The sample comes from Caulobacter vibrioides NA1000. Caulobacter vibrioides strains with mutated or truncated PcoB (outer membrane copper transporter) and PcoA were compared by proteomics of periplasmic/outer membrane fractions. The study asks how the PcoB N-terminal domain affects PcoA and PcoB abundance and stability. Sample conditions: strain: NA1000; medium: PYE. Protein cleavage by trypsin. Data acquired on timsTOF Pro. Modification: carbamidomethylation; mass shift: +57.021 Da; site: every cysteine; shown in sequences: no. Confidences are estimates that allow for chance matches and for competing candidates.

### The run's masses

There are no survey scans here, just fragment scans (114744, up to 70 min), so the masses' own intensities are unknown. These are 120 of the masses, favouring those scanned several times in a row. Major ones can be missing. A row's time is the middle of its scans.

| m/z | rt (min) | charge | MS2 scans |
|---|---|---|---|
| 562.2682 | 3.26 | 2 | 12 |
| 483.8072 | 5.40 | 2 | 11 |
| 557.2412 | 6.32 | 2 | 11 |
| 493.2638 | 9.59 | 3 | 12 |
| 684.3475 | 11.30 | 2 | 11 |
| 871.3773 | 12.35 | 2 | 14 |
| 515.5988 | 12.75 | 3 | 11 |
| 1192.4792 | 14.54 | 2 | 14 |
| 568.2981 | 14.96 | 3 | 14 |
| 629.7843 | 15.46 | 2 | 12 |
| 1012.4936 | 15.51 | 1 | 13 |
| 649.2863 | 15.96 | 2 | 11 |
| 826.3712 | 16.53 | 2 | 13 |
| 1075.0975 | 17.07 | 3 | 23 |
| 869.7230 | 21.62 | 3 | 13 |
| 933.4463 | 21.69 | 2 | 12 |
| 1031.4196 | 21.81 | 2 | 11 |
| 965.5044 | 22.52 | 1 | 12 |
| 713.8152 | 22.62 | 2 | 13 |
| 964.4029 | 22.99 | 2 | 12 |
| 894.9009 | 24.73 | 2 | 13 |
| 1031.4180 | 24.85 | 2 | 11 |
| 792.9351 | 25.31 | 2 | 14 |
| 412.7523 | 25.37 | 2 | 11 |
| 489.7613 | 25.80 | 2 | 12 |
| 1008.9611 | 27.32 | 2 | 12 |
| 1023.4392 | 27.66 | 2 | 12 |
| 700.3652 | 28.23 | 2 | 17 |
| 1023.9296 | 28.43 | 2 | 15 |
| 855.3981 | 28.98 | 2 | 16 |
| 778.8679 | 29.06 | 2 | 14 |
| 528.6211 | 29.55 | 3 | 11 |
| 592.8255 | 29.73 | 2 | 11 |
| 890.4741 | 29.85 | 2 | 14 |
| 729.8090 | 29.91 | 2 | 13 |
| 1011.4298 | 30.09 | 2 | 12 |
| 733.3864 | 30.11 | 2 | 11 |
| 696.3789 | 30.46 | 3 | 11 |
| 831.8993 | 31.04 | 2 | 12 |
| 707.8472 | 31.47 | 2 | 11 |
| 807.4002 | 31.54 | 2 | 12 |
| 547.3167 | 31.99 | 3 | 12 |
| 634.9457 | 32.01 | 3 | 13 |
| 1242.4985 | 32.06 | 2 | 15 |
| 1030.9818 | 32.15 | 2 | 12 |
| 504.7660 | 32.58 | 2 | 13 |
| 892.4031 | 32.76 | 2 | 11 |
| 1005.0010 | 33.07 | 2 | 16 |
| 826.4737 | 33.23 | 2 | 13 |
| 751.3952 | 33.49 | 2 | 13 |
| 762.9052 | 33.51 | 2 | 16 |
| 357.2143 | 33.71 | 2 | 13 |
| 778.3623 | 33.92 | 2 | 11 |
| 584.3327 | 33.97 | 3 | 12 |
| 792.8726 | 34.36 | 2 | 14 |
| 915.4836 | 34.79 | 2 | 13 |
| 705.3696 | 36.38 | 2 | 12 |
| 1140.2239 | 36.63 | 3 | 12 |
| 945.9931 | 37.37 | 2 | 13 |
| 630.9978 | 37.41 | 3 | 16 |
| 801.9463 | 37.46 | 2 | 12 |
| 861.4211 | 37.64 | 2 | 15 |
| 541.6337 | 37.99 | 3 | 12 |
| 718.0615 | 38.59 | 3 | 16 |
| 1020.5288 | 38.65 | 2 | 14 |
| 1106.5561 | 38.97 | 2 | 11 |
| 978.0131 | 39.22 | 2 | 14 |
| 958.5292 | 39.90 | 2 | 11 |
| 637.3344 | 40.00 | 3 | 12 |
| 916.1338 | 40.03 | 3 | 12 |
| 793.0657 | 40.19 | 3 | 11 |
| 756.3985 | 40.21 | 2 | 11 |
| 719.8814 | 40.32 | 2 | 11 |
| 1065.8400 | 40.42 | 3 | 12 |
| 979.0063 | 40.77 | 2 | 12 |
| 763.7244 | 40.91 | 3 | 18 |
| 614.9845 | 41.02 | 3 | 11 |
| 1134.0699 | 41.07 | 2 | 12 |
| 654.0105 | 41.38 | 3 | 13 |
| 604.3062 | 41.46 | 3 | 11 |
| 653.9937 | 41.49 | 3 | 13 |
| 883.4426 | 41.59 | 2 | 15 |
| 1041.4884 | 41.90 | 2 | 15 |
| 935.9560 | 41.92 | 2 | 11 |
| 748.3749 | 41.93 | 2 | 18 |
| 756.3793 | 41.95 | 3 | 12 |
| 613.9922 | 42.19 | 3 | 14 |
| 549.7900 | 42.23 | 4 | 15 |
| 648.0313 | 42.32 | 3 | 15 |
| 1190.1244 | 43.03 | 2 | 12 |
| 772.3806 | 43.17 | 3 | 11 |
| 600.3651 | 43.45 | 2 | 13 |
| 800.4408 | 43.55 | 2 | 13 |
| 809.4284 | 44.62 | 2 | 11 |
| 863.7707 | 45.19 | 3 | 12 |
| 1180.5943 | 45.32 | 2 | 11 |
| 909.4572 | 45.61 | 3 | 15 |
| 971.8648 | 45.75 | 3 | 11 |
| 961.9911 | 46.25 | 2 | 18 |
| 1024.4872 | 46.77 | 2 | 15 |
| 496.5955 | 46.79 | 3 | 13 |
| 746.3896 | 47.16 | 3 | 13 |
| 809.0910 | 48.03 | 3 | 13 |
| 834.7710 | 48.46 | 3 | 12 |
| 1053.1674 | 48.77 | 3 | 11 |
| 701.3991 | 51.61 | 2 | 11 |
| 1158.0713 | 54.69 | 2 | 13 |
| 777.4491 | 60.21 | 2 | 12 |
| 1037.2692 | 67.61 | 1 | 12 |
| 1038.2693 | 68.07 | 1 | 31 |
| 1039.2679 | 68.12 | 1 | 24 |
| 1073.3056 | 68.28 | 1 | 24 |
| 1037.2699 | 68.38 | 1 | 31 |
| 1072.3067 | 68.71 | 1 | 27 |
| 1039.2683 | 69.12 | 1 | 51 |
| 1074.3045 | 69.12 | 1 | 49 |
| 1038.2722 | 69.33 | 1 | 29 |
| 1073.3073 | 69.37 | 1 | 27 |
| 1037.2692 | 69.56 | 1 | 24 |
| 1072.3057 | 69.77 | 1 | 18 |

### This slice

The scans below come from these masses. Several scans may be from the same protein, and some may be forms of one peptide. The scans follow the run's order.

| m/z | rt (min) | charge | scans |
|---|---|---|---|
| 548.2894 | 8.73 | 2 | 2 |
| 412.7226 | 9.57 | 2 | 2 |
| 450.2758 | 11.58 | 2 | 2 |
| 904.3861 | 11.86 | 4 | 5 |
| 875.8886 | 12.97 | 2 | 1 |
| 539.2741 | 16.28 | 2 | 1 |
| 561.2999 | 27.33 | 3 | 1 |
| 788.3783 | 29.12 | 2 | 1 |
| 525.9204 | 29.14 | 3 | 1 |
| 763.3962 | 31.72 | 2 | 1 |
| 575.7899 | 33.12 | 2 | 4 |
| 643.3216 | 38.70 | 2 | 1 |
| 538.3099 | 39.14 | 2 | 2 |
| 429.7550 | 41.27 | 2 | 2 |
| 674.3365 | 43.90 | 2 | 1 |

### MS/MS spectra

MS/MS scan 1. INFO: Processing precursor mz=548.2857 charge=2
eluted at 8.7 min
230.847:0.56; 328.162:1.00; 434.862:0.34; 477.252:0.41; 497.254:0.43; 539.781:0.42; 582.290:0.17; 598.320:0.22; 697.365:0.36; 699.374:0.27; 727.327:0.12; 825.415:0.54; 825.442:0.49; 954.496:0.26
What each peak is:
mz,ion
328.162,b5
477.252,y10^2+
497.254,y4
539.781,prec-NH3^2+
697.365,y6
825.442,y8
Likeliest peptide: AAGAGAVTAHNR
Assignment confidence: 90%
From: Uncharacterized protein (CC_2121, Q9A6H3)

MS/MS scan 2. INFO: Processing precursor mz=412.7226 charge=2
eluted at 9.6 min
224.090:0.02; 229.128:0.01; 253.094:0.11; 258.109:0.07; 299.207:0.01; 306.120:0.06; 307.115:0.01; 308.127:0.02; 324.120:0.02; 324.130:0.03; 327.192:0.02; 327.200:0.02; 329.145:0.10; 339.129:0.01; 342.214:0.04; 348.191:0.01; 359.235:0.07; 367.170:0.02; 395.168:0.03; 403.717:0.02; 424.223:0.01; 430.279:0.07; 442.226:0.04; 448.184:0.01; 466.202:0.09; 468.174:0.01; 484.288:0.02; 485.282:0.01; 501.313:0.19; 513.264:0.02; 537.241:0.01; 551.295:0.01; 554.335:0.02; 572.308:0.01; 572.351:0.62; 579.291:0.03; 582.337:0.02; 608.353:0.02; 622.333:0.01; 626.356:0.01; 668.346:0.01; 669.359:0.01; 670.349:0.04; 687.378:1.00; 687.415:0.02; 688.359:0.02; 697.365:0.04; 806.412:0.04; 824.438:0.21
What each peak is:
mz,ion
229.128,y2-NH3
253.094,b2
258.109,internal DAA
306.120,b3-H2O
324.130,b3
327.200,internal AAAL
329.145,internal DAAA
342.214,y3-NH3
359.235,y3
367.170,a4
395.168,b4
403.717,prec-H2O^2+
430.279,y4
466.202,b5
484.288,y5-NH3
501.313,y5
551.295,a6
572.351,y6
579.291,b6
669.359,y7-H2O
670.349,y7-NH3
687.378,y7
824.438,prec
Likeliest peptide: HDAAALAR
Assignment confidence: 99%
From: Ubiquinone biosynthesis protein COQ9 (CCNA_03405, A0A0H3CD66)

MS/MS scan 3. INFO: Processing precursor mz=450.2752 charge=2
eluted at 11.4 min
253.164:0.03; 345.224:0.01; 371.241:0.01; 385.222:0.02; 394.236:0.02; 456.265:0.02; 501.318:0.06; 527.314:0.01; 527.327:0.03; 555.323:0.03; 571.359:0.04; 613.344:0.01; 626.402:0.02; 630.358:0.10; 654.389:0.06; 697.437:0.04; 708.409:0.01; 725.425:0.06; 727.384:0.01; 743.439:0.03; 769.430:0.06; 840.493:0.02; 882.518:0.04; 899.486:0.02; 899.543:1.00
What each peak is:
mz,ion
253.164,b2-NH3
345.224,y3
371.241,a3
385.222,y7-NH3^2+
456.265,b4
501.318,y5
527.327,a5
555.323,b5
630.358,y6
654.389,b6
697.437,a7
708.409,b7-NH3
725.425,b7
769.430,y7-NH3
899.543,prec
Likeliest peptide: IREGVVAR
Assignment confidence: 95%
From: Ubiquinone biosynthesis protein COQ9 (CCNA_03405, A0A0H3CD66)

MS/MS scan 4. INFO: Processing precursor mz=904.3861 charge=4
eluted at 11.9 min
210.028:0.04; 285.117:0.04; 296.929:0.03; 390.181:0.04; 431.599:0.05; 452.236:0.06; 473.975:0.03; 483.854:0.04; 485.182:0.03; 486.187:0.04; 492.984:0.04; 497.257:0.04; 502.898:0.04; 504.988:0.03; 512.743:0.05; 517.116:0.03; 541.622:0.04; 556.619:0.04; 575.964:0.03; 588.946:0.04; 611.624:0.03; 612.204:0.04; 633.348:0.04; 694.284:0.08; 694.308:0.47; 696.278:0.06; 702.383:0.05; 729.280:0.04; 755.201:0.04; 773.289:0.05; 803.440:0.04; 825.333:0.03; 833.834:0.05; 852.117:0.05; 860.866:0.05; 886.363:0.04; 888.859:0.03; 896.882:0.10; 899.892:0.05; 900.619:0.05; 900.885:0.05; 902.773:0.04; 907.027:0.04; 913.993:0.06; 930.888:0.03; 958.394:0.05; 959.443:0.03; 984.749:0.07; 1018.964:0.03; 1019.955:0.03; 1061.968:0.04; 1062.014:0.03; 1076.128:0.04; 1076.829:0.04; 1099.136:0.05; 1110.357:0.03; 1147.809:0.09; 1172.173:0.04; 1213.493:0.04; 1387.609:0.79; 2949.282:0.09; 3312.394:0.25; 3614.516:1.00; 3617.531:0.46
What each peak is:
mz,ion
285.117,b3-H2O
486.187,b5-H2O
497.257,y4
825.333,b17-NH3^2+
833.834,b17^2+
860.866,y34^4+
899.892,prec-H2O^4+
1061.968,y21^2+
3312.394,y33
3614.516,prec
Likeliest peptide: SSQSNYGQHGSGSSQSSGYGQHGSSSGQTTGFGQHR
Assignment confidence: 60%
Other candidates: something unlisted - 40%
From: Filaggrin-2 (FLG2, Q5D862, Homo sapiens), a common contaminant, if the peptide is right

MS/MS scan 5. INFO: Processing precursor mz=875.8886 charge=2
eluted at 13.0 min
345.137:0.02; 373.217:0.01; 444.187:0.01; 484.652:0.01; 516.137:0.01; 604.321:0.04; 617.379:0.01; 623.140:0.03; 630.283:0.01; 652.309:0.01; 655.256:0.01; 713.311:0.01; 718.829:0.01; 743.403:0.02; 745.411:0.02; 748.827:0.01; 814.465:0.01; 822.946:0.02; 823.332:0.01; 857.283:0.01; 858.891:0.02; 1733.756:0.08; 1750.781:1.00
What each peak is:
mz,ion
373.217,y3-NH3
652.309,y11-H2O^2+
718.829,y12^2+
1750.781,prec
Likeliest peptide: WAGDTATDENHYSKR
Assignment confidence: 60%
Other candidates: something unlisted - 40%
From: Ubiquinone biosynthesis protein COQ9 (CCNA_03405, A0A0H3CD66), if the peptide is right

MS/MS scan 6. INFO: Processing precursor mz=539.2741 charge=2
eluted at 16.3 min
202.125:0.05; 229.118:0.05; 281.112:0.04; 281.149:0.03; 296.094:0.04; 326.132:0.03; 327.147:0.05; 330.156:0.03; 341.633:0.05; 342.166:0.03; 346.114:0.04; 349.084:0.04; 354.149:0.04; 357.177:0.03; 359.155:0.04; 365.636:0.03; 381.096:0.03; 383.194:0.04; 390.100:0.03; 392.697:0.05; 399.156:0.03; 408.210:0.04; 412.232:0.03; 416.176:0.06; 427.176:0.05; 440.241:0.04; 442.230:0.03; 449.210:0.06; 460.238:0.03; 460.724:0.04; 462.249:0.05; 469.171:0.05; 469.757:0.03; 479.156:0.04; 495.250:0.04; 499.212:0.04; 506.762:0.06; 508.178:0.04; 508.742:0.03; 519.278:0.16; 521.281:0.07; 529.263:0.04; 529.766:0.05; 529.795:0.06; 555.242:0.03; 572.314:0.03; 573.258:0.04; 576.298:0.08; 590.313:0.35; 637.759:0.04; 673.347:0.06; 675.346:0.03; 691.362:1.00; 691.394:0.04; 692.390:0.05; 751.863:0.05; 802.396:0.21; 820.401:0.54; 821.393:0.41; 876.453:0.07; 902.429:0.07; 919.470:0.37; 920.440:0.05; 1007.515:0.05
What each peak is:
mz,ion
229.118,internal VE
357.177,internal AGDL
359.155,internal ETAG
460.238,y9^2+
462.249,y4
519.278,y5
590.313,y6
673.347,y7-H2O
691.362,y7
802.396,y8-H2O
820.401,y8
919.470,y9
Likeliest peptide: ASVETAGDLSK
Assignment confidence: 99%
From: Probable acyl carrier protein CCNA_01221 (CCNA_01221, A0A0H3C7L7)

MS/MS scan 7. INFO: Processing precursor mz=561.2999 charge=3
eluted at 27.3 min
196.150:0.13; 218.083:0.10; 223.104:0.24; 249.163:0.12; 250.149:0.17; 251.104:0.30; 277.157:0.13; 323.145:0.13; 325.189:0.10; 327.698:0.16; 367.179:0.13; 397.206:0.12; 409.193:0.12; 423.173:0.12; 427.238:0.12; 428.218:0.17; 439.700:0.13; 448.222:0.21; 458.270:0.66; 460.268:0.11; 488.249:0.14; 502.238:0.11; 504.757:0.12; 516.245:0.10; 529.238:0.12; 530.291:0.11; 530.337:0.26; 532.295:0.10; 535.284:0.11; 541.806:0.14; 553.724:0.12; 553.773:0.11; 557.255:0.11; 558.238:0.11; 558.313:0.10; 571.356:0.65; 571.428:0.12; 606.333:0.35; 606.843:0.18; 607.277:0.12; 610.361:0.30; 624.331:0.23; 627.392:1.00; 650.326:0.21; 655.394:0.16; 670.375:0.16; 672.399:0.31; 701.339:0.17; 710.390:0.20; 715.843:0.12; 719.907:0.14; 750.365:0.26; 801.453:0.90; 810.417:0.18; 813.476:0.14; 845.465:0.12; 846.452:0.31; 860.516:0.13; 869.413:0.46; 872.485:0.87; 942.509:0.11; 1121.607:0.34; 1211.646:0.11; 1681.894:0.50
What each peak is:
mz,ion
530.337,y4
606.333,y10^2+
610.361,y5-NH3
624.331,internal PKPATE
627.392,y5
670.375,y11^2+
710.390,y12-NH3^2+
813.476,y6
869.413,b8
942.509,y7
1211.646,y10
Likeliest peptide: NMPKPATEWPNLKR
Assignment confidence: 90%
From: Glutathione S-transferase (CCNA_01602, A0A0H3C8D0)

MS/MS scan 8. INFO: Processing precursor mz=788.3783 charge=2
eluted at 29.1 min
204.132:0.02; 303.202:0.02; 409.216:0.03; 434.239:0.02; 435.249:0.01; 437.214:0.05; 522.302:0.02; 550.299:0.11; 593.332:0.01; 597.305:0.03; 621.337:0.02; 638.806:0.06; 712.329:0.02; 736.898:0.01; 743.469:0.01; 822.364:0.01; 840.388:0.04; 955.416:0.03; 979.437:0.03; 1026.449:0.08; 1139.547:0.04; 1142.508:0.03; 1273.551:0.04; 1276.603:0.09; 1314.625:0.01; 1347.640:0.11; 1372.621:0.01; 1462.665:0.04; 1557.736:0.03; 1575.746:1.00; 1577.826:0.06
What each peak is:
mz,ion
204.132,y2
303.202,y3
409.216,a4
434.239,y4
437.214,b4
522.302,a5
550.299,b5
597.305,y5
621.337,b6
638.806,y11^2+
712.329,y6
840.388,y7
955.416,y8
979.437,b9
1026.449,y9
1139.547,y10
1142.508,b10
1273.551,b11
1276.603,y11
1347.640,y12
1372.621,b12
1462.665,y13
1575.746,prec
Likeliest peptide: LDAHLADQDYMVGK
Assignment confidence: 99%
From: Glutathione S-transferase (CCNA_01602, A0A0H3C8D0)

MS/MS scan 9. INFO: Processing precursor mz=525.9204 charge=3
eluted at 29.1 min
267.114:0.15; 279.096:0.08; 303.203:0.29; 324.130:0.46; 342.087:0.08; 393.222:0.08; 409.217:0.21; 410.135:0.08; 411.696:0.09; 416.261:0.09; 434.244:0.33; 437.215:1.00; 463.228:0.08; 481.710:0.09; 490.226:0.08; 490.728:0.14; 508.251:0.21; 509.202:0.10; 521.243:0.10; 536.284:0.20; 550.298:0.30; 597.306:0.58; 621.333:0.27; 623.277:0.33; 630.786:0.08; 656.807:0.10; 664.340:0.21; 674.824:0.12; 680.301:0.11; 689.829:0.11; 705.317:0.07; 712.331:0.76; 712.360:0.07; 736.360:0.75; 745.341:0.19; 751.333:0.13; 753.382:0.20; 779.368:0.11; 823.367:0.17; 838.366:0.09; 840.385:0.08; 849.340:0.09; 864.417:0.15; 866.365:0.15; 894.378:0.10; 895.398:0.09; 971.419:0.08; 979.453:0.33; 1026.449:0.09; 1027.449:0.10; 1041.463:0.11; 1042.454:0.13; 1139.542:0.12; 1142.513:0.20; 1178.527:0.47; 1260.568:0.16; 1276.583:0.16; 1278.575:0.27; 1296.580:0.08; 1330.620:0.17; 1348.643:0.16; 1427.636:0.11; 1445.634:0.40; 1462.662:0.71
The same neutral mass as scan 8, at another charge and at about the same time. Shared peaks include that scan's y4, y5, y6, y7, y9, y10, y11 and y13.
What each peak is:
mz,ion
279.096,internal DY
303.203,y3
324.130,internal DAH
393.222,internal AHLA
409.217,a4
410.135,internal DYM
411.696,y7-H2O^2+
434.244,y4
437.215,b4
481.710,b9-NH3^2+
490.226,b9^2+
509.202,internal DYMV
550.298,b5
597.306,y5
621.333,b6
712.331,y6
736.360,b7
823.367,y7-NH3
840.385,y7
864.417,b8
979.453,b9
1026.449,y9
1027.449,y9 M+1
1139.542,y10
1142.513,b10
1276.583,y11
1330.620,y12-NH3
1445.634,y13-NH3
1462.662,y13
Likeliest peptide: LDAHLADQDYMVGK
Assignment confidence: 99%
From: Glutathione S-transferase (CCNA_01602, A0A0H3C8D0)
Further peaks fit a co-eluting peptide: AQVTHFDDGAVFDR [z=3] - y4 536.284, y6 664.340, y7 779.368, b9 971.419, y9 1041.463, b10 1042.454, y10 1178.527

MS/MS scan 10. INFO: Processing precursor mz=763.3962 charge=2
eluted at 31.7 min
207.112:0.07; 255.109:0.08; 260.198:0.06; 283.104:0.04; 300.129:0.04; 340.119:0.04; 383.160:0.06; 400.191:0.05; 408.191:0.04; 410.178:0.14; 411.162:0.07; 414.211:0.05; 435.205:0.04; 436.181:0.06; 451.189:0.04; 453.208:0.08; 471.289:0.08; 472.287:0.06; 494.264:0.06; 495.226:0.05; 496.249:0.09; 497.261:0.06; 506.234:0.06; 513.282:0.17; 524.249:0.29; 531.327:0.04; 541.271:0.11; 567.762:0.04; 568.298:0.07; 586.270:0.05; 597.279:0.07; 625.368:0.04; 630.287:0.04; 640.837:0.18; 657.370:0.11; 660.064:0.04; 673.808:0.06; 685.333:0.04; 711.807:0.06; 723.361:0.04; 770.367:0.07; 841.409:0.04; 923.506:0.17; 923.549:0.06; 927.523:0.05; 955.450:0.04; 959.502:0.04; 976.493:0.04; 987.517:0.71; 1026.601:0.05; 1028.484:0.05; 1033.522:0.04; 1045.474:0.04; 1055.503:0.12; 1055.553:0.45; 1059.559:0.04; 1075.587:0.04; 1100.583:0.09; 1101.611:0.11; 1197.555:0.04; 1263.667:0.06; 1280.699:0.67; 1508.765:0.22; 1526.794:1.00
Against scan 7, the neutral mass is about 156.10 Da lighter. Shifted by that mass: that scan's y5 to 471.289 (y4 here), y6 to 657.370 (y5 here), y10 to 1055.553 (y9 here).
What each peak is:
mz,ion
260.198,y2
435.205,b8^2+
471.289,y4
567.762,b10-H2O^2+
568.298,b5
657.370,y5
723.361,b7-NH3
1055.503,b9
1055.553,y9
1263.667,y11-NH3
1280.699,y11
Likeliest peptide: NMPKPATEWPNLK
Assignment confidence: 99%
From: Glutathione S-transferase (CCNA_01602, A0A0H3C8D0)
Further peaks fit a co-eluting peptide: GANGGALPPDM(ox)SLLAK [z=2] - b4 300.129, b7 541.271, y9 987.517, b13 1197.555

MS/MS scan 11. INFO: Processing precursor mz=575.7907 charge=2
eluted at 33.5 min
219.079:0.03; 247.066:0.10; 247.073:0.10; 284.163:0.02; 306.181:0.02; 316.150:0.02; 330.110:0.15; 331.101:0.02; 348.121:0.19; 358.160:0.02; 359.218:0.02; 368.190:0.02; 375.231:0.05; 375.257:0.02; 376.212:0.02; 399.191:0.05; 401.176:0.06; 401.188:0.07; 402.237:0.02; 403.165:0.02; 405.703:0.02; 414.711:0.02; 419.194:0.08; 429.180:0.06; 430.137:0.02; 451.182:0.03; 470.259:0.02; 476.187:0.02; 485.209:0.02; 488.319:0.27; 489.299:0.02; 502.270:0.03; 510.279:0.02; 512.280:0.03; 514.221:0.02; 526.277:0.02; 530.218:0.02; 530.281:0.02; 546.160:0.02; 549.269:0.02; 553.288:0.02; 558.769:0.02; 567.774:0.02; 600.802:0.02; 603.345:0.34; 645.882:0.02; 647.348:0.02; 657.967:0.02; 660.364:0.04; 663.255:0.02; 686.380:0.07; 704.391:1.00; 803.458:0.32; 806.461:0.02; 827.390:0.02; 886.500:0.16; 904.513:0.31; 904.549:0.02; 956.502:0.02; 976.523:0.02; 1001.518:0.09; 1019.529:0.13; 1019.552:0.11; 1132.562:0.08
What each peak is:
mz,ion
219.079,a2
247.073,b2
316.150,internal DTV
330.110,b3-H2O
348.121,b3
375.231,y3
402.237,y7^2+
429.180,b4-H2O
488.319,y4
510.279,y9^2+
530.218,b5-H2O
603.345,y5
663.255,b6
686.380,y6-H2O
704.391,y6
803.458,y7
886.500,y8-H2O
904.513,y8
1001.518,y9-H2O
1019.529,y9
Likeliest peptide: MDTVTDLSLR
Assignment confidence: 99%
From: Probable acyl carrier protein CCNA_01221 (CCNA_01221, A0A0H3C7L7)

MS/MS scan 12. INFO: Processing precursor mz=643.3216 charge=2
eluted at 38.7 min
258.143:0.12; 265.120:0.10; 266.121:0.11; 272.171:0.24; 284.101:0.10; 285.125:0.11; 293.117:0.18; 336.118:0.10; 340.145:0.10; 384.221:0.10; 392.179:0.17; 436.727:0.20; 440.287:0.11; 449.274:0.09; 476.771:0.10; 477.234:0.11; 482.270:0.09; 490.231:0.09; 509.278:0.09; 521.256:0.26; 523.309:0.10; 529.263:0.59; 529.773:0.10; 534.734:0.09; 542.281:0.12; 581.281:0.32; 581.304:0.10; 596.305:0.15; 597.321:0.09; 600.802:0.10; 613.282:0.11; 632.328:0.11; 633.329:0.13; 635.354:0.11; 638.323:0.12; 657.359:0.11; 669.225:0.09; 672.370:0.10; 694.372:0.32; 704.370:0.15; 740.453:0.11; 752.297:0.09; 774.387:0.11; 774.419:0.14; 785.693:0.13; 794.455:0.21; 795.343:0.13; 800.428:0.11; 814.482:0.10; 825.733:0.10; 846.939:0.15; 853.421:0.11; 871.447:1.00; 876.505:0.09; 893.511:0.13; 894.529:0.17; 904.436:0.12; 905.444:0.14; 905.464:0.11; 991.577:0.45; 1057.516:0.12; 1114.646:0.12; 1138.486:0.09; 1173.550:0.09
What each peak is:
mz,ion
258.143,y2-H2O
529.263,y10^2+
632.328,y6
774.387,y8
853.421,y9-H2O
871.447,y9
1057.516,y10
Likeliest peptide: LDWPAAGALDEK
Assignment confidence: 90%
From: Glycosyltransferase involved in cell wall biogenesis (CCNA_01392, A0A0H3C6E9)

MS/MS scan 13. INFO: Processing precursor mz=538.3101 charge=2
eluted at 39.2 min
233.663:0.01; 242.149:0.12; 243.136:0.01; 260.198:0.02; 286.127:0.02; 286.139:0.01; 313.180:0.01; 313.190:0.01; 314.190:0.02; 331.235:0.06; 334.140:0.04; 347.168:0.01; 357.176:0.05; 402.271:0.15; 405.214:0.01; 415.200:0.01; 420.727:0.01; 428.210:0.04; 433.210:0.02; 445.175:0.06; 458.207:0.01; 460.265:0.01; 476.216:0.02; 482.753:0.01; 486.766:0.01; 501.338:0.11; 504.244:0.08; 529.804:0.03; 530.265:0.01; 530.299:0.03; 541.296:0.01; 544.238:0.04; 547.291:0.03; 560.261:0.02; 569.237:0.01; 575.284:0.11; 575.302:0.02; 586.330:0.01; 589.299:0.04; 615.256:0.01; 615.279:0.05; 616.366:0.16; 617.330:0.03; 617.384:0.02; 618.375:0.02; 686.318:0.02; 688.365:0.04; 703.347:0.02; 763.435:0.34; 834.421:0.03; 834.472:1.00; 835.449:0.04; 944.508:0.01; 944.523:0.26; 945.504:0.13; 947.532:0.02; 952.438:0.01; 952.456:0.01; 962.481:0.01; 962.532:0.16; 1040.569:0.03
What each peak is:
mz,ion
242.149,b2
260.198,y2
286.139,internal DVA
313.190,b3
331.235,y3
334.140,internal AFD
357.176,internal DVAA
402.271,y4
433.210,internal AFDV
501.338,y5
529.804,prec-NH3^2+
547.291,a5
575.284,b5
616.366,y6
763.435,y7
834.472,y8
944.523,y9-H2O
945.504,y9-NH3
962.532,y9
Likeliest peptide: LQAFDVAALK
Assignment confidence: 99%
From: Ubiquinone biosynthesis protein COQ9 (CCNA_03405, A0A0H3CD66)

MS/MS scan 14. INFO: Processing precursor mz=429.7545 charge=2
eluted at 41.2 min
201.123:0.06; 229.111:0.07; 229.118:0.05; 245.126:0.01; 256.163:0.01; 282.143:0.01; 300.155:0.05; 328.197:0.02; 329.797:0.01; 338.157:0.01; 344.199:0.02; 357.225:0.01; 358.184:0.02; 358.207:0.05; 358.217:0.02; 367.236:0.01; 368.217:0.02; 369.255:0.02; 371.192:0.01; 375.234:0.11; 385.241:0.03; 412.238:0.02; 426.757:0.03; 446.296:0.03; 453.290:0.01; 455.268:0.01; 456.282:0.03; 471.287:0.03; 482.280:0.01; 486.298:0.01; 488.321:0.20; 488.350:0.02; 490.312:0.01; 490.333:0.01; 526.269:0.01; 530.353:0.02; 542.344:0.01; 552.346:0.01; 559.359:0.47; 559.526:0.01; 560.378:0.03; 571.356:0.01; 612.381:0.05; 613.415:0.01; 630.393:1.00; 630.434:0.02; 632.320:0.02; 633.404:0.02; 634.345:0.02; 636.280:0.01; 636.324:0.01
What each peak is:
mz,ion
201.123,a2
229.118,b2
245.126,y2-NH3
282.143,b3-H2O
300.155,b3
357.225,y3-H2O
358.207,y3-NH3
371.192,b4
375.234,y3
385.241,internal ALLS
471.287,y4-NH3
488.321,y4
559.359,y5
612.381,y6-H2O
630.393,y6
Likeliest peptide: DLAALLSR
Assignment confidence: 99%
From: Ubiquinone biosynthesis protein COQ9 (CCNA_03405, A0A0H3CD66)

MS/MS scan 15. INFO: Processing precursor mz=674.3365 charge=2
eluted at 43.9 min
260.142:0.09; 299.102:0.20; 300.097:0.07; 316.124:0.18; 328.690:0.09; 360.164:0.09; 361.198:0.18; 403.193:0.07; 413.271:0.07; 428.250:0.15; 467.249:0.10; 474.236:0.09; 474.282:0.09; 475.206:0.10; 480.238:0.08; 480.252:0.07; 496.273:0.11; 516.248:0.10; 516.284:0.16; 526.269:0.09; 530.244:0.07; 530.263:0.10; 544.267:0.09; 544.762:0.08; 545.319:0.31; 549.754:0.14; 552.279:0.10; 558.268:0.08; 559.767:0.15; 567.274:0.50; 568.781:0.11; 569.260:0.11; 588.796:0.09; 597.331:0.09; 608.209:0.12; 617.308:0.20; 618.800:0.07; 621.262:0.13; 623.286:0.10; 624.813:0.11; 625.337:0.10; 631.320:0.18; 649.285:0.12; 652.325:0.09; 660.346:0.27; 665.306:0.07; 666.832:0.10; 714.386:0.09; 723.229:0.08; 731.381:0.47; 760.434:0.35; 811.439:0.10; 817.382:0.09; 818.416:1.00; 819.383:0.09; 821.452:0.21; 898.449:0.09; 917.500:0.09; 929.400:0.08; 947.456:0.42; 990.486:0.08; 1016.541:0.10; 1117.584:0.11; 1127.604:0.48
What each peak is:
mz,ion
361.198,y2
474.236,y8^2+
474.282,y3
530.263,b4
545.319,y4
558.268,y9-H2O^2+
567.274,y9^2+
660.346,y5
731.381,y6
818.416,y7
947.456,y8
Likeliest peptide: LTWESADAIWR
Assignment confidence: 99%
From: Ubiquinone biosynthesis protein COQ9 (CCNA_03405, A0A0H3CD66)

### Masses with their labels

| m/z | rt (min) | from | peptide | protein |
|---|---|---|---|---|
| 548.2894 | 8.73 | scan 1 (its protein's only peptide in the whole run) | AAGAGAVTAHNR | Uncharacterized protein (Q9A6H3) (rests on one peptide) |
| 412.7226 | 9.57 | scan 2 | HDAAALAR | Ubiquinone biosynthesis protein COQ9 (A0A0H3CD66) |
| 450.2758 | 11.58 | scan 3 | IREGVVAR | Ubiquinone biosynthesis protein COQ9 (A0A0H3CD66) |
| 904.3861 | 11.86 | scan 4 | SSQSNYGQHGSGSSQSSGYGQHGSSSGQTTGFGQHR (uncertain) | FLG2 of Homo sapiens, a contaminant, if the peptide is right |
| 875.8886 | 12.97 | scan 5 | WAGDTATDENHYSKR (uncertain) | Ubiquinone biosynthesis protein COQ9 (A0A0H3CD66), if the peptide is right |
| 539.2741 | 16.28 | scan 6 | ASVETAGDLSK | CCNA_01221 |
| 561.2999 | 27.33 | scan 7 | NMPKPATEWPNLKR | Glutathione S-transferase (A0A0H3C8D0) |
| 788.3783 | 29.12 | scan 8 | LDAHLADQDYMVGK | Glutathione S-transferase (A0A0H3C8D0) |
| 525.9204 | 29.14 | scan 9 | LDAHLADQDYMVGK | Glutathione S-transferase (A0A0H3C8D0) |
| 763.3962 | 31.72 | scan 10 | NMPKPATEWPNLK | Glutathione S-transferase (A0A0H3C8D0) |
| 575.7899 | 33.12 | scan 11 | MDTVTDLSLR | CCNA_01221 |
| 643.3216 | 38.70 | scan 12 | LDWPAAGALDEK | Glycosyltransferase involved in cell wall biogenesis (A0A0H3C6E9) |
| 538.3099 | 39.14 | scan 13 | LQAFDVAALK | Ubiquinone biosynthesis protein COQ9 (A0A0H3CD66) |
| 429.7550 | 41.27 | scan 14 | DLAALLSR | Ubiquinone biosynthesis protein COQ9 (A0A0H3CD66) |
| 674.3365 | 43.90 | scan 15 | LTWESADAIWR | Ubiquinone biosynthesis protein COQ9 (A0A0H3CD66) |

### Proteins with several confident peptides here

- Scans 2, 3, 13, 14 and 15: 5 peptides of Ubiquinone biosynthesis protein COQ9 (CCNA_03405, A0A0H3CD66). These scans cover residues 69-76, 78-95, 100-107 and 137-147 of its 225 residues. Scan 5 may belong here too.
- Scans 6 and 11: 2 peptides of Probable acyl carrier protein CCNA_01221 (CCNA_01221, A0A0H3C7L7). These scans cover residues 4-13 and 67-77 of its 86 residues.
- Scans 7, 8, 9 and 10: 3 peptides of Glutathione S-transferase (CCNA_01602, A0A0H3C8D0). These scans cover residues 142-155 and 173-186 of its 212 residues.